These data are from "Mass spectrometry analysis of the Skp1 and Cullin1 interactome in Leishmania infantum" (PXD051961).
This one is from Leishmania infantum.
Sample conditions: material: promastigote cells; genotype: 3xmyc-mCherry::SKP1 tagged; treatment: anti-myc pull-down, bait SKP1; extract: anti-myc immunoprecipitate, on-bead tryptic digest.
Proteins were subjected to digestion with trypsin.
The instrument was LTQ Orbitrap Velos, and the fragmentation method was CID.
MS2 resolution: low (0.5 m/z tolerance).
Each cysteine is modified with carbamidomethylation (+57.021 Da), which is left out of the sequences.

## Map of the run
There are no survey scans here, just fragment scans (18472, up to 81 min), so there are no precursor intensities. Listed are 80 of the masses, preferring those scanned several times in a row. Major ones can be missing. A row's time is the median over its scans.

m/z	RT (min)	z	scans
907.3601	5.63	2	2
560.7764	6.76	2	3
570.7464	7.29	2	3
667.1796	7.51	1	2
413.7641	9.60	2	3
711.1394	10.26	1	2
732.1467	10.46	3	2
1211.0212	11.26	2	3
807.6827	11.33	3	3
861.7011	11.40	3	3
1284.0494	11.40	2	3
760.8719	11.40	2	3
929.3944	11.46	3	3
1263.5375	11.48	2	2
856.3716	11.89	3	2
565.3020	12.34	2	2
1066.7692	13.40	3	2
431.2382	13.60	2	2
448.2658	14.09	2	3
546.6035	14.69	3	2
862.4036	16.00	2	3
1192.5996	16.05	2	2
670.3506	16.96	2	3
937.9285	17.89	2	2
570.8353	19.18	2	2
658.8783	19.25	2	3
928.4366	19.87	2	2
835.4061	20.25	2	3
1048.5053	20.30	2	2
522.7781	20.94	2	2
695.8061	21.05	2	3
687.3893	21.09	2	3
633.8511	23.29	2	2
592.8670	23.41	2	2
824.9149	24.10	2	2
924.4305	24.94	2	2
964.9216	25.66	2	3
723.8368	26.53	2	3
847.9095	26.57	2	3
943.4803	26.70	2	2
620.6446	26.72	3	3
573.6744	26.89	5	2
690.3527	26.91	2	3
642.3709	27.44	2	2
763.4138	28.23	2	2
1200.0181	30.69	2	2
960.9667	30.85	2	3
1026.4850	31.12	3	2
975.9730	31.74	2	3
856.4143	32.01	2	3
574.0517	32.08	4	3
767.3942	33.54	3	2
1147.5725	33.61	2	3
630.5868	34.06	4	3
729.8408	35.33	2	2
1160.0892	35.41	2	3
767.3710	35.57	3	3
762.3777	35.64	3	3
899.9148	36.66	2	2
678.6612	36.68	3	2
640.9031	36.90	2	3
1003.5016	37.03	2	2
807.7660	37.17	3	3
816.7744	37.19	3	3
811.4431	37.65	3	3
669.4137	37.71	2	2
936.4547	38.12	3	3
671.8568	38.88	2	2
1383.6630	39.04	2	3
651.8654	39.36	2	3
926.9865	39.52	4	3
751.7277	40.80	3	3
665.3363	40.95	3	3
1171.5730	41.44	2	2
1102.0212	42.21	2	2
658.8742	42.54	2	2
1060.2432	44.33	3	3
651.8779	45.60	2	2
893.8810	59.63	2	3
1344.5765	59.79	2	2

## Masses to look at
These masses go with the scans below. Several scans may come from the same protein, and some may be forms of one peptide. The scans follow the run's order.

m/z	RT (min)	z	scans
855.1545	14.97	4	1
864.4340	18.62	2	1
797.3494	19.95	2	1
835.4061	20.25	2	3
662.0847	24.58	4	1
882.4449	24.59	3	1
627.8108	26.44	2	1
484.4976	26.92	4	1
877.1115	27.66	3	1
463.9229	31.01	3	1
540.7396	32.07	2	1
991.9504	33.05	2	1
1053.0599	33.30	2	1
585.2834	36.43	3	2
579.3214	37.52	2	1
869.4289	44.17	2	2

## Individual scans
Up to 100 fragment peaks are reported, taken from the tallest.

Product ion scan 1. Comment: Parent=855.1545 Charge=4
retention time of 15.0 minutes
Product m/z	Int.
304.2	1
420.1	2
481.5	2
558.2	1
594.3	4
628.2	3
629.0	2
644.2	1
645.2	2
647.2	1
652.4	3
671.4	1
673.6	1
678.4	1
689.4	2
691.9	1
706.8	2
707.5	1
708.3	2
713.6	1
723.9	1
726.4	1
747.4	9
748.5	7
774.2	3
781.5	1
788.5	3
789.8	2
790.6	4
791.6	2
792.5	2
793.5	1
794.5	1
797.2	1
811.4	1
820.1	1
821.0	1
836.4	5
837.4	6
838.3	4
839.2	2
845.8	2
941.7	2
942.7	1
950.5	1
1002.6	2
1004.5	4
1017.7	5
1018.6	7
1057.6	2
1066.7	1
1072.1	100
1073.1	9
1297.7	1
What each peak is: none made
Peptide call: ANSSTEGTAAGSYSATANTSVSSVVTPEPQQFNR at M+1, weak / TSGGTEENIVAKQVMDCGGVDSIEQLQTHADK, very weak
Protein: Ras-like_small_GTPases_-_putative (LINF_140018100, A0A6L0WRD5), if the peptide is right

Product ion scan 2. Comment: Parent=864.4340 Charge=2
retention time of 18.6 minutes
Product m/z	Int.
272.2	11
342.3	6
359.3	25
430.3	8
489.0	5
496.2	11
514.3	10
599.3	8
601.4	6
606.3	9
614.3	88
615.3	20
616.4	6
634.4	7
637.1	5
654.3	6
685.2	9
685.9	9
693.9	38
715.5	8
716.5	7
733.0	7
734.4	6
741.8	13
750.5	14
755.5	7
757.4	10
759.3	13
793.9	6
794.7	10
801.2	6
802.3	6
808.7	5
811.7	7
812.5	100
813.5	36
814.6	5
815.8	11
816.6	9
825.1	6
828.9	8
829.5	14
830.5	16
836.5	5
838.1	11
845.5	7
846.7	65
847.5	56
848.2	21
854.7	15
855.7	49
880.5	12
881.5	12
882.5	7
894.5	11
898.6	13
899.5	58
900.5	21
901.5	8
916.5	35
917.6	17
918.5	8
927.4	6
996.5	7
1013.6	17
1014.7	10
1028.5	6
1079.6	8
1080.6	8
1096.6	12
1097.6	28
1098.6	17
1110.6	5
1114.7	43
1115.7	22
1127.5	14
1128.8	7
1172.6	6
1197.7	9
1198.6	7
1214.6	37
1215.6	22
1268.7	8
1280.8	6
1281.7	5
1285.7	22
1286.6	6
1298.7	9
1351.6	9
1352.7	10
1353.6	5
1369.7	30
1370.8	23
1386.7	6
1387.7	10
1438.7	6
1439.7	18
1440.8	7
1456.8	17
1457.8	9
What each peak is: 812.5 (y8); 614.3 (y6); 899.5 (y9); 855.7 (prec-H2O(2+)); 1114.7 (b11); 693.9 (y14(2+)); 1214.6 (y12); 813.5 (y8+i); 916.5 (b9); 1369.7 (b14); 1097.6 (b11-NH3); 359.3 (y3); 1370.8 (b14+i); 1215.6 (y12+i); 1115.7 (b11+i); 1285.7 (y13); 900.5 (y9+i); 615.3 (y6+i); 1439.7 (b15-NH3); 917.6 (b9+i); 1098.6 (b11-NH3+i); 1456.8 (b15); 1013.6 (y10); 829.5 (b8); 750.5 (y15(2+)); 1127.5 (y11); 1096.6 (b11-H2O); 272.2 (y2); 514.3 (b5); 1014.7 (y10+i); 1352.7 (b14-NH3); 1457.8 (b15+i); 1298.7 (b13); 1351.6 (b14-H2O); 715.5 (y7 or b7); 430.3 (y4); 1268.7 (y13-NH3); 1440.8 (b15-NH3+i); 634.4 (y13-H2O(2+)); 1280.8 (b13-H2O); 1438.7 (b15-H2O); 601.4 (b6); 1386.7 (y14); 1286.6 (y13+i); 1110.6 (y11-NH3); 1353.6 (b14-NH3+i)
Peptide call: DLLTASNNSPTPSASPR, very strong
Protein: Hypothetical_protein_-_conserved (LINF_300034000, A0A6L0XLL0)

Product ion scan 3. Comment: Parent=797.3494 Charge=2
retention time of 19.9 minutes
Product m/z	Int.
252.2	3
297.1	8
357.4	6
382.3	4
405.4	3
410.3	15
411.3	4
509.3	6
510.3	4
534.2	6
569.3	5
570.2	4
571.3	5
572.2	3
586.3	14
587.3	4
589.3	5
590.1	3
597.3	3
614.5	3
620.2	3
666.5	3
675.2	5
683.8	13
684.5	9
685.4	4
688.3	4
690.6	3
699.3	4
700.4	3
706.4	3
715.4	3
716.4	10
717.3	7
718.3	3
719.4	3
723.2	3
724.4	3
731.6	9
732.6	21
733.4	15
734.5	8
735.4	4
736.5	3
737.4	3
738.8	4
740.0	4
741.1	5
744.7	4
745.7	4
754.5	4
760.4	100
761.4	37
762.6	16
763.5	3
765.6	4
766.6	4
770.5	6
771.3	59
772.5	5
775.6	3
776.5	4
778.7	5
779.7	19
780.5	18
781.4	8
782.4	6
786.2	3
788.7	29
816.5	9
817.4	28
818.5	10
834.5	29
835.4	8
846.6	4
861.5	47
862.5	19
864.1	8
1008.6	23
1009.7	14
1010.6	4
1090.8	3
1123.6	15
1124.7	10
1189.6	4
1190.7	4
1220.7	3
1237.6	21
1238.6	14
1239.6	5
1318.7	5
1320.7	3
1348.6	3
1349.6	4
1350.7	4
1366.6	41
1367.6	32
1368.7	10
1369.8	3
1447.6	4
What each peak is: 760.4 (y6); 861.5 (y7); 1366.6 (y11); 761.4 (y6+i); 1367.6 (y11+i); 788.7 (prec-H2O(2+)); 834.5 (b7); 817.4 (b7-NH3); 1008.6 (y8); 1237.6 (y10); 862.5 (y7+i); 733.4 (b6); 1123.6 (y9); 1009.7 (y8+i); 1238.6 (y10+i); 586.3 (b5); 683.8 (y11(2+)); 1124.7 (y9+i); 716.4 (b6-NH3); 818.5 (b7-NH3+i); 731.6 (y12-H2O(2+)); 816.5 (b7-H2O); 835.4 (b7+i); 734.5 (b6+i); 534.2 (y4); 357.4 (b3); 1318.7 (b11); 569.3 (b5-NH3); 1349.6 (y11-NH3); 587.3 (b5+i); 1189.6 (b10); 1447.6 (b12); 1190.7 (b10+i); 1350.7 (y11-NH3+i); 715.4 (b6-H2O); 405.4 (y3); 1348.6 (y11-H2O)
Peptide call: NIENDFTPEEEEK, very strong
Protein: SKP1-like_protein (LINF_110018100, A0A6L0WK79)

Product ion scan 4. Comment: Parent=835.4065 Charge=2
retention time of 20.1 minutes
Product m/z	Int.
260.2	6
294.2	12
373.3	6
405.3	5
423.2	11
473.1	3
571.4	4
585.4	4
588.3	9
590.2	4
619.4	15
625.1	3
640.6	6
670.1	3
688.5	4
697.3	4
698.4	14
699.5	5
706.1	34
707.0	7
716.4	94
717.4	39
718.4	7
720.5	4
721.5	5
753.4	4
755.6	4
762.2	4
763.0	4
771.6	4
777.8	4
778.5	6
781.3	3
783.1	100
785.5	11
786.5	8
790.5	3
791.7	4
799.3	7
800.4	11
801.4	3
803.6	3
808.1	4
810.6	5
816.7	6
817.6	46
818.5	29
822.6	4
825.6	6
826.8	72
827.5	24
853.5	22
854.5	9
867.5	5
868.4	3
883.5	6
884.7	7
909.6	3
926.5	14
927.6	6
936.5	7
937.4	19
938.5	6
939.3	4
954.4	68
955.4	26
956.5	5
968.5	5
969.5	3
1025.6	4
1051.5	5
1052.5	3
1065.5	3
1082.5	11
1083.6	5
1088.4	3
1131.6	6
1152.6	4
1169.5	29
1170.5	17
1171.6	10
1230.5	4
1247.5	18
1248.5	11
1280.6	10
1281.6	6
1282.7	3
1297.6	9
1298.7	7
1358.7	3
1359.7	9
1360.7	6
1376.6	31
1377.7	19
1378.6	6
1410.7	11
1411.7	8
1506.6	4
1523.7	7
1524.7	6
What each peak is: 716.4 (y6); 826.8 (prec-H2O(2+)); 954.4 (b8); 817.6 (b7); 717.4 (y6+i); 706.1 (y12(2+)); 1376.6 (b12); 1169.5 (y10); 818.5 (b7+i); 955.4 (b8+i); 853.5 (y7); 1377.7 (b12+i); 937.4 (b8-NH3); 1247.5 (b11); 1170.5 (y10+i); 619.4 (y5); 926.5 (a8); 698.4 (y6-H2O); 294.2 (y2); 800.4 (b7-NH3); 1410.7 (y12); 1248.5 (b11+i); 423.2 (y3); 1082.5 (y9); 1280.6 (y11-NH3); 1359.7 (b12-NH3); 1297.6 (y11); 588.3 (b5); 854.5 (y7+i); 1411.7 (y12+i); 1523.7 (b13); 799.3 (b7-H2O); 1298.7 (y11+i); 373.3 (b3); 260.2 (b2); 1281.6 (y11-NH3+i); 938.5 (b8-NH3+i); 1524.7 (b13+i); 1360.7 (b12-NH3+i); 968.5 (y8); 1051.5 (b9); 1083.6 (y9+i); 1152.6 (y10-NH3); 1230.5 (b11-NH3); 1506.6 (b13-NH3); 571.4 (b5-NH3); 801.4 (b7-NH3+i); 1358.7 (b12-H2O); 1052.5 (b9+i); 969.5 (y8+i); 1065.5 (y9-NH3)
Peptide call: CVLQSNDHPPVEFK, very strong
Protein: SKP1-like_protein (LINF_110018100, A0A6L0WK79)

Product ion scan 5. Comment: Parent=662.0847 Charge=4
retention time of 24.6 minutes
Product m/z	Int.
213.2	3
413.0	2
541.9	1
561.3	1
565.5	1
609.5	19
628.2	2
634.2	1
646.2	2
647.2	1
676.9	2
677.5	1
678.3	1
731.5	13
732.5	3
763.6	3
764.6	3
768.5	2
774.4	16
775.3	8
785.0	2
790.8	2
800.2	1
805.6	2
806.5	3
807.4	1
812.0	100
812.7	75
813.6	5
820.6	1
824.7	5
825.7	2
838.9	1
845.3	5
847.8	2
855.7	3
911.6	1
What each peak is: 812.0 (b13(2+) or y20(3+)); 774.4 (y19(3+)); 731.5 (y18(3+)); 824.7 (y7); 806.5 (y7-H2O); 213.2 (b2); 413.0 (y7(2+)); 825.7 (y7+i); 807.4 (y7-H2O+i)
Peptide call: LVLEYM(ox)EYHCGNPAQPIEKPLK, strong
Protein: SKP1-like_protein (LINF_110018100, A0A6L0WK79)

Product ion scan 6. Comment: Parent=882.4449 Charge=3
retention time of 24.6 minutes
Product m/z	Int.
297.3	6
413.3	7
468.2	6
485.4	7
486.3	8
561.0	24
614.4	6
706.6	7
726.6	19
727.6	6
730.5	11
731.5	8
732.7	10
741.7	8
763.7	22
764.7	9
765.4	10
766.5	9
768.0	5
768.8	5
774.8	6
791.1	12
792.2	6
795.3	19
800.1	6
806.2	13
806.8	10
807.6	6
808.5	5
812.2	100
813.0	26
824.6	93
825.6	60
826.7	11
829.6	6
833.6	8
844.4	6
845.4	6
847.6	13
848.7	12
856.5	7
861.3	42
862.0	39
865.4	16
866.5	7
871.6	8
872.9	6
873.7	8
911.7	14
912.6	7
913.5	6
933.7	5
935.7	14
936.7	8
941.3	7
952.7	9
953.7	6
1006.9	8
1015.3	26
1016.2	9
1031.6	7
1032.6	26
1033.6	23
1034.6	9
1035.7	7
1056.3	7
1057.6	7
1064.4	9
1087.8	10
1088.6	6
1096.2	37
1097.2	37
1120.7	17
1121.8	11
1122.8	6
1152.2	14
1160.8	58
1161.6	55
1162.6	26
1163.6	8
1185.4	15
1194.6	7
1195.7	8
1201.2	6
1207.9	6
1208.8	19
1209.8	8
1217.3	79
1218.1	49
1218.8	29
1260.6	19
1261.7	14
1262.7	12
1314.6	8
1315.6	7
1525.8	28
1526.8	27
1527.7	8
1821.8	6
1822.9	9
What each peak is: 812.2 (b13(2+) or y20(3+)); 824.6 (y7); 1217.3 (y20(2+)); 825.6 (y7+i); 1160.8 (y19(2+)); 1096.2 (y18(2+)); 1525.8 (b12); 1526.8 (b12+i); 561.0 (y10(2+)); 763.7 (b12(2+) or b19(3+)); 795.3 (y14(2+)); 726.6 (y13(2+)); 1120.7 (y10); 911.7 (b15(2+)); 847.6 (b14(2+)); 1121.8 (y10+i); 765.4 (b6); 952.7 (y8); 485.4 (y4); 941.3 (y16(2+)); 1194.6 (b9); 706.6 (b11(2+)); 953.7 (y8+i); 1821.8 (b15); 614.4 (y5)
Peptide call: LVLEYM(ox)EYHCGNPAQPIEKPLK, very strong
Protein: SKP1-like_protein (LINF_110018100, A0A6L0WK79)

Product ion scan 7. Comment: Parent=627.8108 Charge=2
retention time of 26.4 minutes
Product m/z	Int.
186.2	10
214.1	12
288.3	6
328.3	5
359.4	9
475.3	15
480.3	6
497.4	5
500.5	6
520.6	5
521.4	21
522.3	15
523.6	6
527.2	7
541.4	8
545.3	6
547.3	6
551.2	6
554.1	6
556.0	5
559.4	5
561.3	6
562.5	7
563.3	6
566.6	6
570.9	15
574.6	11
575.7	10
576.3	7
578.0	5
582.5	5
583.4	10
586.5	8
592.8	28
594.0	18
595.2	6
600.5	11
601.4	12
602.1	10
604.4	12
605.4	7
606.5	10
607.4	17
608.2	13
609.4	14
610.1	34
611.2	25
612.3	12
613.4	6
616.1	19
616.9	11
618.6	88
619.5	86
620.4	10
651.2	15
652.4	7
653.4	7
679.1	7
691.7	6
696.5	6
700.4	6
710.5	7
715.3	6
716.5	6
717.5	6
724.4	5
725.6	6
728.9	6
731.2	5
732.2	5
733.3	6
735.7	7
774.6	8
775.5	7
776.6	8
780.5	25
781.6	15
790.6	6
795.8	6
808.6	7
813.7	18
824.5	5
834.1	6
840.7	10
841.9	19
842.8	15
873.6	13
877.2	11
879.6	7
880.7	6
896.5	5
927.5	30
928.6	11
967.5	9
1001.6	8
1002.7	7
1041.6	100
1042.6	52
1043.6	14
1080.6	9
What each peak is: 1041.6 (y8); 618.6 (prec-H2O(2+)); 1042.6 (y8+i); 927.5 (y7); 780.5 (y6); 521.4 (y8(2+)); 781.6 (y6+i); 475.3 (b4); 570.9 (y9(2+)); 604.4 (b5); 214.1 (b2); 928.6 (y7+i); 186.2 (a2); 359.4 (y3); 1080.6 (b9); 967.5 (b8); 576.3 (a5); 288.3 (y2); 733.3 (b6); 715.3 (b6-H2O); 328.3 (b3); 896.5 (b7)
Peptide call: NVNFEEYALR, very strong
Protein: Probable eukaryotic initiation factor 4A (LINF_350008800, A0A6L0XPS4)

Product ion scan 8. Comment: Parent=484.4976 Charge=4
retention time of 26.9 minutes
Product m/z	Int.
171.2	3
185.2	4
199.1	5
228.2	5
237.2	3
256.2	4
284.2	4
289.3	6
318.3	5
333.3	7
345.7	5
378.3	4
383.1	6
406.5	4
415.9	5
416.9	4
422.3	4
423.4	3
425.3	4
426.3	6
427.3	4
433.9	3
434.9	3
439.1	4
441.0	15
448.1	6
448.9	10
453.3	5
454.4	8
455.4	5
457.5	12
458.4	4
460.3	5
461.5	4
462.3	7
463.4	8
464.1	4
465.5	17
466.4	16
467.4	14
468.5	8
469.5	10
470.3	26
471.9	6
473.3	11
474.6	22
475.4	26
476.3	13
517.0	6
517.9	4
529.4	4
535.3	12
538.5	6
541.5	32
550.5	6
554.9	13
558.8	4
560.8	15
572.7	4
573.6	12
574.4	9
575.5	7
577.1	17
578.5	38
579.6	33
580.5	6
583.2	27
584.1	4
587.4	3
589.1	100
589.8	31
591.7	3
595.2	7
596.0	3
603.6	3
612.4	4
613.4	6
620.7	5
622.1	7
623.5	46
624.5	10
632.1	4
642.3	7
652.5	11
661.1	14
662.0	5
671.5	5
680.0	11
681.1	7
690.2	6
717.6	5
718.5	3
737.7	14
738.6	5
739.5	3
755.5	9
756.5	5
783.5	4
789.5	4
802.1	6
What each peak is: 589.1 (y15(3+)); 623.5 (b11(2+) or b6); 577.1 (y5 or y10(2+)); 737.7 (b13(2+)); 680.0 (b12(2+)); 462.3 (y4); 783.5 (b7); 789.5 (y7); 171.2 (b2)
Peptide call: AVDLSHCHILVLDEADK, very strong
Protein: Probable eukaryotic initiation factor 4A (LINF_350008800, A0A6L0XPS4)

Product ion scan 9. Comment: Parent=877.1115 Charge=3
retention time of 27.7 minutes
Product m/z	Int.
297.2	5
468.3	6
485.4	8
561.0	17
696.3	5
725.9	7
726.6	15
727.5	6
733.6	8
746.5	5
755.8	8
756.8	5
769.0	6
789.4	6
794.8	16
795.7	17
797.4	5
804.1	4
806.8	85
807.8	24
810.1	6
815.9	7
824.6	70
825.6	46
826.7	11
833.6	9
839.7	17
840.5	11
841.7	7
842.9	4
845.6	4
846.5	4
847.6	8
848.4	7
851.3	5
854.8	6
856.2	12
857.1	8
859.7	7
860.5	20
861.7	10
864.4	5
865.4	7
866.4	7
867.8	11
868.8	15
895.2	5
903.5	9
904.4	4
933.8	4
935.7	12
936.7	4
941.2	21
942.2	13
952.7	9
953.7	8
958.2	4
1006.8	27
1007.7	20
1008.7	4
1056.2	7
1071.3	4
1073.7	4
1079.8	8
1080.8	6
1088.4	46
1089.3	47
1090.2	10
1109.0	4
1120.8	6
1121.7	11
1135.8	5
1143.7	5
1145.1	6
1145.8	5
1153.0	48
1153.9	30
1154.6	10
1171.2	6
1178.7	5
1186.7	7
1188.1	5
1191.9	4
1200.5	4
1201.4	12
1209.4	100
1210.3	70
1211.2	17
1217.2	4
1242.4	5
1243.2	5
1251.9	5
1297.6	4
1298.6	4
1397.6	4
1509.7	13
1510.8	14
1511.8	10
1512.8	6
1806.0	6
Compared with scan 6, this peptide measures about 16.00 Da lighter. Recurring here: that scan's y4, y7, y8, y10, y10(2+), y13(2+) and y16(2+). Shifted by that mass, divided by the ion's charge: scan 6's b9 to 1178.7, b12 to 1509.7, b15 to 1806.0, b15(2+) to 903.5, y18(2+) to 1088.4.
What each peak is: 1209.4 (y20(2+)); 806.8 (y20(3+)); 824.6 (y7); 1153.0 (y19(2+)); 1088.4 (y18(2+)); 825.6 (y7+i); 1006.8 (y17(2+)); 941.2 (y16(2+)); 860.5 (b7-H2O); 561.0 (y10(2+)); 839.7 (b14(2+) or y21(3+)); 794.8 (y14(2+) or b13-H2O(2+)); 726.6 (y13(2+)); 1510.8 (b12+i); 1509.7 (b12); 861.7 (b7-H2O+i); 952.7 (y8); 833.6 (y21-H2O(3+)); 903.5 (b15(2+)); 485.4 (y4); 1120.8 (y10); 468.3 (y4-NH3); 1806.0 (b15); 1242.4 (b21(2+)); 1178.7 (b9); 804.1 (b13(2+))
Peptide call: LVLEYMEYHCGNPAQPIEKPLK, very strong
Protein: SKP1-like_protein (LINF_110018100, A0A6L0WK79)

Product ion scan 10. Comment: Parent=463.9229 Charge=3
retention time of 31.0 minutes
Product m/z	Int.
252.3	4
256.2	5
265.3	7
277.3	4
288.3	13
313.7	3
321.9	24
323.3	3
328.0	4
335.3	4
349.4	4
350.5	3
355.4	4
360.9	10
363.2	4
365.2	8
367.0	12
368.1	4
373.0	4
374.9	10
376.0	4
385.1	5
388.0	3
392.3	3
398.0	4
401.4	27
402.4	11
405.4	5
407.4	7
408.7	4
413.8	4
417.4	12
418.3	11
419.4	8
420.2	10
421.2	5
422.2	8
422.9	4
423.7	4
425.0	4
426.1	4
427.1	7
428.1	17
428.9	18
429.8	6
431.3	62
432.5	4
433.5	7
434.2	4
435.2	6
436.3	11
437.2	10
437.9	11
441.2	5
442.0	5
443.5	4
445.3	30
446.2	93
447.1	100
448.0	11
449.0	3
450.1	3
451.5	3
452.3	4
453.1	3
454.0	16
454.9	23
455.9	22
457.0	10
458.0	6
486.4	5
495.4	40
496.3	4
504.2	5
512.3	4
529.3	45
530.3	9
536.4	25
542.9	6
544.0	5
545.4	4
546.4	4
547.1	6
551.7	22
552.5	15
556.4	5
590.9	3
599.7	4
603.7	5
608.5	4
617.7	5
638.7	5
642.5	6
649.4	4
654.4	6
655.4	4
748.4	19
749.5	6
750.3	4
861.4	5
What each peak is: 431.3 (b7(2+)); 529.3 (y4); 495.4 (b8(2+)); 401.4 (y3); 321.9 (y5(2+)); 551.7 (b9(2+)); 748.4 (b6); 428.9 (y7(2+)); 288.3 (y2); 374.9 (b6(2+)); 530.3 (y4+i); 749.5 (b6+i); 642.5 (y5); 861.4 (b7)
Peptide call: FRDDDVLQLIR, very strong
Protein: Acetyl-CoA_carboxylase_-_putative (LINF_310038500, A0A6L0XX54)

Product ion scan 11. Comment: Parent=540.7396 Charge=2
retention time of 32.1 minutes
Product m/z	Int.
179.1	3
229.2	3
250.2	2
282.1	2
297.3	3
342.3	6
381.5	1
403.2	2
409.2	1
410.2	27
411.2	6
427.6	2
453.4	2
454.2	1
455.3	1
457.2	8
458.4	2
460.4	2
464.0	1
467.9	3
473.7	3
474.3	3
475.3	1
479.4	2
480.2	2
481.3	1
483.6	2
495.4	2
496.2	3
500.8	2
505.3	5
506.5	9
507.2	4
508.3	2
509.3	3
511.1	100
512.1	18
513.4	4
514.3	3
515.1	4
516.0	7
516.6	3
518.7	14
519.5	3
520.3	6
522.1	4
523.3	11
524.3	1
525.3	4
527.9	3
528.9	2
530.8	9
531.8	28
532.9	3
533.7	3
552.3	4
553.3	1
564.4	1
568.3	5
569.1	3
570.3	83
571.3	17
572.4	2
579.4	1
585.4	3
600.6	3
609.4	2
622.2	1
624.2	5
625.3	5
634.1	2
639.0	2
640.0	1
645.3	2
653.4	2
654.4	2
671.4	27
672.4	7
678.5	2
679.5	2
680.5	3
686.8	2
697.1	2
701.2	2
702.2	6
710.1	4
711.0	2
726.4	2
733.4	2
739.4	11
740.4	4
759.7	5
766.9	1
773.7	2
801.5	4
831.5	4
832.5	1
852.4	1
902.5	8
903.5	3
What each peak is: 511.1 (y4); 570.3 (b5); 531.8 (prec-H2O(2+)); 410.2 (y3); 671.4 (b6); 512.1 (y4+i); 571.3 (b5+i); 739.4 (y6); 902.5 (b8); 457.2 (b4); 672.4 (b6+i); 411.2 (y3+i); 342.3 (b3); 624.2 (y5); 552.3 (b5-H2O); 740.4 (y6+i); 831.5 (b7); 179.1 (y1); 229.2 (b2); 903.5 (b8+i); 653.4 (b6-H2O); 250.2 (y2); 458.4 (b4+i); 832.5 (b7+i); 553.3 (b5-H2O+i)
Peptide call: DLLDLTCAC, very strong
Protein: SKP1-like_protein (LINF_110018100, A0A6L0WK79)

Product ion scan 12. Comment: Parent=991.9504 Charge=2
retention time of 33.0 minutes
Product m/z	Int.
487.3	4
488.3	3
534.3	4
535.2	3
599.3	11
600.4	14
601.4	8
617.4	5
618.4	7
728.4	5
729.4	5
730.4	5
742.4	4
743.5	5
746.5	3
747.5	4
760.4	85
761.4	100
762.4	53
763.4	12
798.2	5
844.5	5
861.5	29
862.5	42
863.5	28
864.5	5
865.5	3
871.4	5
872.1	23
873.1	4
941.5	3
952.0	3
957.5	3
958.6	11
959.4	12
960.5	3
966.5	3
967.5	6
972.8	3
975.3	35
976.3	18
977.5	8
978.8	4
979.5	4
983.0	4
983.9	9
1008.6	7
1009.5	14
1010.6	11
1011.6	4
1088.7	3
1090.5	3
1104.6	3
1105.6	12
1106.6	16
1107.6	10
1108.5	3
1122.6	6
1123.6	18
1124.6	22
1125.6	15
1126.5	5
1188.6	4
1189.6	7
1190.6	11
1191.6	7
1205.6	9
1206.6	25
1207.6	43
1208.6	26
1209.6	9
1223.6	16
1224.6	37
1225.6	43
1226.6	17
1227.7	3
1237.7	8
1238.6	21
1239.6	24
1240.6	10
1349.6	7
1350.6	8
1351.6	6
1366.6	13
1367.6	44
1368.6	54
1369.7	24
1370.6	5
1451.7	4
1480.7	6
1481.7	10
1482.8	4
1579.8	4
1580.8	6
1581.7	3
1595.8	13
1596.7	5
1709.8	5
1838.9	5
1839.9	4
Against scan 3, this peptide measures about 389.20 Da heavier. The peaks in common include that scan's y4, y6, y7, y8, y9, y10 and y11. Moved by the same mass: scan 3's b3 to 746.5 (b6 here), b5 to 975.3 (b8 here), b6 to 1122.6 (b9 here), b7 to 1223.6 (b10 here).
What each peak is: 760.4 (y6); 975.3 (b8); 861.5 (y7); 1206.6 (b10-NH3); 1123.6 (y9); 976.3 (b8+i); 1223.6 (b10); 1106.6 (y9-NH3); 600.4 (b5-NH3); 1366.6 (y11); 1105.6 (b9-NH3 or y9-H2O); 599.3 (b5-H2O); 958.6 (b8-NH3); 1107.6 (y9-NH3+i); 983.9 (prec-NH3(2+)); 1205.6 (b10-H2O); 1237.7 (y10); 1008.6 (y8); 1349.6 (y11-NH3); 1122.6 (b9); 617.4 (b5); 844.5 (y7-NH3); 743.5 (y6-NH3); 729.4 (b6-NH3); 728.4 (b6-H2O); 742.4 (y6-H2O); 534.3 (y4); 487.3 (b4-NH3); 746.5 (b6); 1104.6 (b9-H2O); 957.5 (b8-H2O)
Peptide call: ELFNIENDFTPEEEEK, strong
Protein: SKP1-like_protein (LINF_110018100, A0A6L0WK79)

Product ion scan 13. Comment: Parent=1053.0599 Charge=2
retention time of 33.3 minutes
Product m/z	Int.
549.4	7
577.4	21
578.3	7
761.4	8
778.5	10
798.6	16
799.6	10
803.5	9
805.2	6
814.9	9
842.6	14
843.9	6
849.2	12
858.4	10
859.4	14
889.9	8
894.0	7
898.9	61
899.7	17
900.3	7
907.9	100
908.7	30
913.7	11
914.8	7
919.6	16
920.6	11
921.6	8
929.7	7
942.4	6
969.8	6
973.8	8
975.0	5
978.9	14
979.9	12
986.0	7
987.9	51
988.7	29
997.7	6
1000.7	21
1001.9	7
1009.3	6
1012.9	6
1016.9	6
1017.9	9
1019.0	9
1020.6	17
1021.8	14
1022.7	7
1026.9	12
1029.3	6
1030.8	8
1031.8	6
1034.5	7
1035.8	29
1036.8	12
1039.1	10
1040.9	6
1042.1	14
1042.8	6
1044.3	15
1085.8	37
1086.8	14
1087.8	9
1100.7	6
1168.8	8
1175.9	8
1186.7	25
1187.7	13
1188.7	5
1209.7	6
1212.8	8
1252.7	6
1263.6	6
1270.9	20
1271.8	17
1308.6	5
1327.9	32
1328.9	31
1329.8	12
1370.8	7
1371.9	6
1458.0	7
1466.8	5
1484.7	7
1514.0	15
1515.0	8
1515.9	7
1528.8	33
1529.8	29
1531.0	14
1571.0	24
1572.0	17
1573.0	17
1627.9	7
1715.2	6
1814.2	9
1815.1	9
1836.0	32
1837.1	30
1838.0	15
What each peak is: 907.9 (b19(2+)); 987.9 (b20(2+) or y20-H2O(2+)); 1085.8 (b11); 1528.8 (y16); 1836.0 (y19); 1837.1 (y19+i); 1529.8 (y16+i); 1186.7 (b12); 1571.0 (b16); 577.4 (b5); 1020.6 (y10); 1572.0 (b16+i); 919.6 (y9); 1044.3 (prec-H2O(2+)); 1021.8 (y10+i); 842.6 (b8); 1086.8 (b11+i); 1187.7 (b12+i); 920.6 (y9+i); 913.7 (b9); 1814.2 (b19); 1815.1 (b19+i); 1168.8 (b12-H2O); 549.4 (a5); 1370.8 (b14); 1458.0 (b15); 914.8 (b9+i); 1627.9 (b17); 578.3 (b5+i); 1263.6 (y13); 1371.9 (b14+i); 1715.2 (b18)
Peptide call: LRPPLPPAAGDTPSSLGSVCL, very strong
Protein: Hypothetical_protein_-_conserved (LINF_300034000, A0A6L0XLL0)

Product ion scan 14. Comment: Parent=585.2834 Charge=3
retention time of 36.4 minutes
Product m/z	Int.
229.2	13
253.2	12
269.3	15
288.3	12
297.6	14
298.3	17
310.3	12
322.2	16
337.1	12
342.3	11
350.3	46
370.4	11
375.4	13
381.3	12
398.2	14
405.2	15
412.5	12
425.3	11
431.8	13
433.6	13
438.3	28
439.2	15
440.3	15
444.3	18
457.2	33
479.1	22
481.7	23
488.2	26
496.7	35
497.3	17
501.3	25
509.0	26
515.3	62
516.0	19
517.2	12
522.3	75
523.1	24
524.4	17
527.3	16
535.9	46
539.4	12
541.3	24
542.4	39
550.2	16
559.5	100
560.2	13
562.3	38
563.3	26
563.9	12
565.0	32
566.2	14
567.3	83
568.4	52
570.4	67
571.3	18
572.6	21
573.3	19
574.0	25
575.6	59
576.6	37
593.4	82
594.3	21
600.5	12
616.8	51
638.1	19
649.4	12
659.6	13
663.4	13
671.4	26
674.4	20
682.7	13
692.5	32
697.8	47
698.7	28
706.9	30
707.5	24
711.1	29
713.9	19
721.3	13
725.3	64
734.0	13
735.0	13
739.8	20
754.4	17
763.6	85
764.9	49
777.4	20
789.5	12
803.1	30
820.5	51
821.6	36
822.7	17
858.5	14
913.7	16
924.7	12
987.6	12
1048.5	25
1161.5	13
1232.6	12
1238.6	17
Against scan 11, this peptide measures about 673.36 Da heavier. The peaks in common include that scan's b2, b3, b4, b5 and b6.
What each peak is: 763.6 (y13(2+)); 593.4 (y5); 522.3 (y4); 570.4 (b5); 616.8 (b11(2+)); 542.4 (y9(2+)); 457.2 (b4); 692.5 (y6); 706.9 (y12(2+)); 671.4 (b6); 523.1 (y4+i); 594.3 (y5+i); 674.4 (y6-H2O); 571.3 (b5+i); 229.2 (b2); 734.0 (b13(2+)); 1161.5 (b10); 1232.6 (b11); 288.3 (y2); 649.4 (y11(2+)); 342.3 (b3)
Peptide call: DLLDLTCACVASM(ox)IR, very strong
Protein: SKP1-like_protein (LINF_110018100, A0A6L0WK79)

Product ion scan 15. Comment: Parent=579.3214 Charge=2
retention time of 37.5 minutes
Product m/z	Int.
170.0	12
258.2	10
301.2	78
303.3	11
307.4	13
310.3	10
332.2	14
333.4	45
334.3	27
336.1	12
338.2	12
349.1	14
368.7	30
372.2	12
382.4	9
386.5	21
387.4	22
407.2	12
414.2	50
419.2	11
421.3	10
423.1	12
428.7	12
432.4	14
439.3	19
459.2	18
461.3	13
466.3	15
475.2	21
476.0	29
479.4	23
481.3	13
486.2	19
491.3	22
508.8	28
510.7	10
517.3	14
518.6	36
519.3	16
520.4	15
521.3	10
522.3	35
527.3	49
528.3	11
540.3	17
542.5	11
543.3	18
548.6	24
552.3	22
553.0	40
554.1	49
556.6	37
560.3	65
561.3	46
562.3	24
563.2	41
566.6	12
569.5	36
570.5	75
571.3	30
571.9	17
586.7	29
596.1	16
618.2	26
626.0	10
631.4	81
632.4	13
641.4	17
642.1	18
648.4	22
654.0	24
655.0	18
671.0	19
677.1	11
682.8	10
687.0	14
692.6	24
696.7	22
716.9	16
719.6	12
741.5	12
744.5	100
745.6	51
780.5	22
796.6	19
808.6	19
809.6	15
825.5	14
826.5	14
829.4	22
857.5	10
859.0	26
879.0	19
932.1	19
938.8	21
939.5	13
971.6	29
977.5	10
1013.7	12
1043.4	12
What each peak is: 744.5 (y6); 631.4 (y5); 301.2 (b3); 570.5 (prec-H2O(2+)); 745.6 (y6+i); 414.2 (b4); 527.3 (b5); 333.4 (y2); 971.6 (y8); 641.4 (b6); 825.5 (b8); 517.3 (y4); 632.4 (y5+i); 528.3 (b5+i); 857.5 (y7)
Peptide call: DANLLNALWK, very strong
Protein: Putative ribosomal protein L11 (LINJ_27_2140, A4I318)

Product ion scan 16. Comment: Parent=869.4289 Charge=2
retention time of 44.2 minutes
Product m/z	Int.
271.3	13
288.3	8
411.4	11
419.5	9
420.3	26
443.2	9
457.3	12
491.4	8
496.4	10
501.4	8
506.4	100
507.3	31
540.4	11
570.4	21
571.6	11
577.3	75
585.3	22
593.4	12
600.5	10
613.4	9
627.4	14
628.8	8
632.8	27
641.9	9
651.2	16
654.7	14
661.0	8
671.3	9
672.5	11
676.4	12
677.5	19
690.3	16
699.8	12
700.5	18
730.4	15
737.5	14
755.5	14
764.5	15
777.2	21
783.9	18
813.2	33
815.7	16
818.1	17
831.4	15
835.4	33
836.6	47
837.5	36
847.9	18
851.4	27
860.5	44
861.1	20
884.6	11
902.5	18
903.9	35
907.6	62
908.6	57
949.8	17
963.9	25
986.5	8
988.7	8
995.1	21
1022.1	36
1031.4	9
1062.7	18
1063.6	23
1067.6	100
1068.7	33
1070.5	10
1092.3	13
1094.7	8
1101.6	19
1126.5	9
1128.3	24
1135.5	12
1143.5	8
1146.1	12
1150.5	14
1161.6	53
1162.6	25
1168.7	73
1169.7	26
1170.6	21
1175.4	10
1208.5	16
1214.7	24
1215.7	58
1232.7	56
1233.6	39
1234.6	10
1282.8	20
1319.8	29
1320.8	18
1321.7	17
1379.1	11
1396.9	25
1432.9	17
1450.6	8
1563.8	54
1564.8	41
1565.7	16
Against scan 14, this peptide measures about 15.99 Da lighter. Shared peaks include that scan's b4, b5, b6, b10, b11 and y2. Shifted by that mass, divided by the ion's charge: scan 14's y4 to 506.4, y5 to 577.3, y6 to 676.4, y13(2+) to 755.5.
What each peak is: 506.4 (y4); 1067.6 (y9); 577.3 (y5); 1168.7 (y10); 907.6 (y8); 1232.7 (b11); 1563.8 (b14); 1161.6 (b10); 836.6 (y7); 860.5 (prec-H2O(2+)); 1564.8 (b14+i); 1233.6 (b11+i); 1068.7 (y9+i); 507.3 (y4+i); 1319.8 (b12); 1169.7 (y10+i); 1162.6 (b10+i); 1214.7 (b11-H2O); 570.4 (b5); 1320.8 (b12+i); 902.5 (b8); 1062.7 (b9); 831.4 (b7); 755.5 (y13(2+)); 271.3 (y2-NH3); 457.3 (b4); 676.4 (y6); 884.6 (b8-H2O); 419.5 (y3); 671.3 (b6); 288.3 (y2); 1143.5 (b10-H2O)
Peptide call: DLLDLTCACVASMIR, strong
Protein: SKP1-like_protein (LINF_110018100, A0A6L0WK79)

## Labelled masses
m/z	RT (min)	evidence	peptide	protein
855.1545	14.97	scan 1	ANSSTEGTAAGSYSATANTSVSSVVTPEPQQFNR at M+1 (uncertain)	Ras-like_small_GTPases_-_putative (A0A6L0WRD5), if the peptide is right
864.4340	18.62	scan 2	DLLTASNNSPTPSASPR	Hypothetical_protein_-_conserved (A0A6L0XLL0)
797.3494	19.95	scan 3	NIENDFTPEEEEK	SKP1-like_protein (A0A6L0WK79)
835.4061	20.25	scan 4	CVLQSNDHPPVEFK	SKP1-like_protein (A0A6L0WK79)
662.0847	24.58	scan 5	LVLEYM(ox)EYHCGNPAQPIEKPLK	SKP1-like_protein (A0A6L0WK79)
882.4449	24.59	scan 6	LVLEYM(ox)EYHCGNPAQPIEKPLK	SKP1-like_protein (A0A6L0WK79)
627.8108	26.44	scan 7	NVNFEEYALR	Probable eukaryotic initiation factor 4A (A0A6L0XPS4)
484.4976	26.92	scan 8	AVDLSHCHILVLDEADK	Probable eukaryotic initiation factor 4A (A0A6L0XPS4)
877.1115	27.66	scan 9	LVLEYMEYHCGNPAQPIEKPLK	SKP1-like_protein (A0A6L0WK79)
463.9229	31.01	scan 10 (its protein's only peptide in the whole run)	FRDDDVLQLIR	Acetyl-CoA_carboxylase_-_putative (A0A6L0XX54) (rests on one peptide)
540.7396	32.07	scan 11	DLLDLTCAC	SKP1-like_protein (A0A6L0WK79)
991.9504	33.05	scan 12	ELFNIENDFTPEEEEK	SKP1-like_protein (A0A6L0WK79)
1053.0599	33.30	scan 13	LRPPLPPAAGDTPSSLGSVCL	Hypothetical_protein_-_conserved (A0A6L0XLL0)
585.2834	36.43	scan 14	DLLDLTCACVASM(ox)IR	SKP1-like_protein (A0A6L0WK79)
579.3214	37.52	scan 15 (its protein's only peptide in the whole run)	DANLLNALWK	Putative ribosomal protein L11 (A4I318) (rests on one peptide)
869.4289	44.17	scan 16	DLLDLTCACVASMIR	SKP1-like_protein (A0A6L0WK79)

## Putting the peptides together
- Scans 2 and 13: 2 peptides of Hypothetical_protein_-_conserved (LINF_300034000, A0A6L0XLL0). These scans cover residues 89-109 and 116-132 of its 355 residues.
- Scans 3, 4, 5, 6, 9, 11, 12, 14 and 16: 6 peptides of SKP1-like_protein (LINF_110018100, A0A6L0WK79). These scans cover residues 17-30, 68-89, 134-148 and 157-172 of its 183 residues.
- Scans 7 and 8: 2 peptides of Probable eukaryotic initiation factor 4A (LINF_350008800, A0A6L0XPS4). These scans cover residues 29-38 and 168-184 of its 405 residues.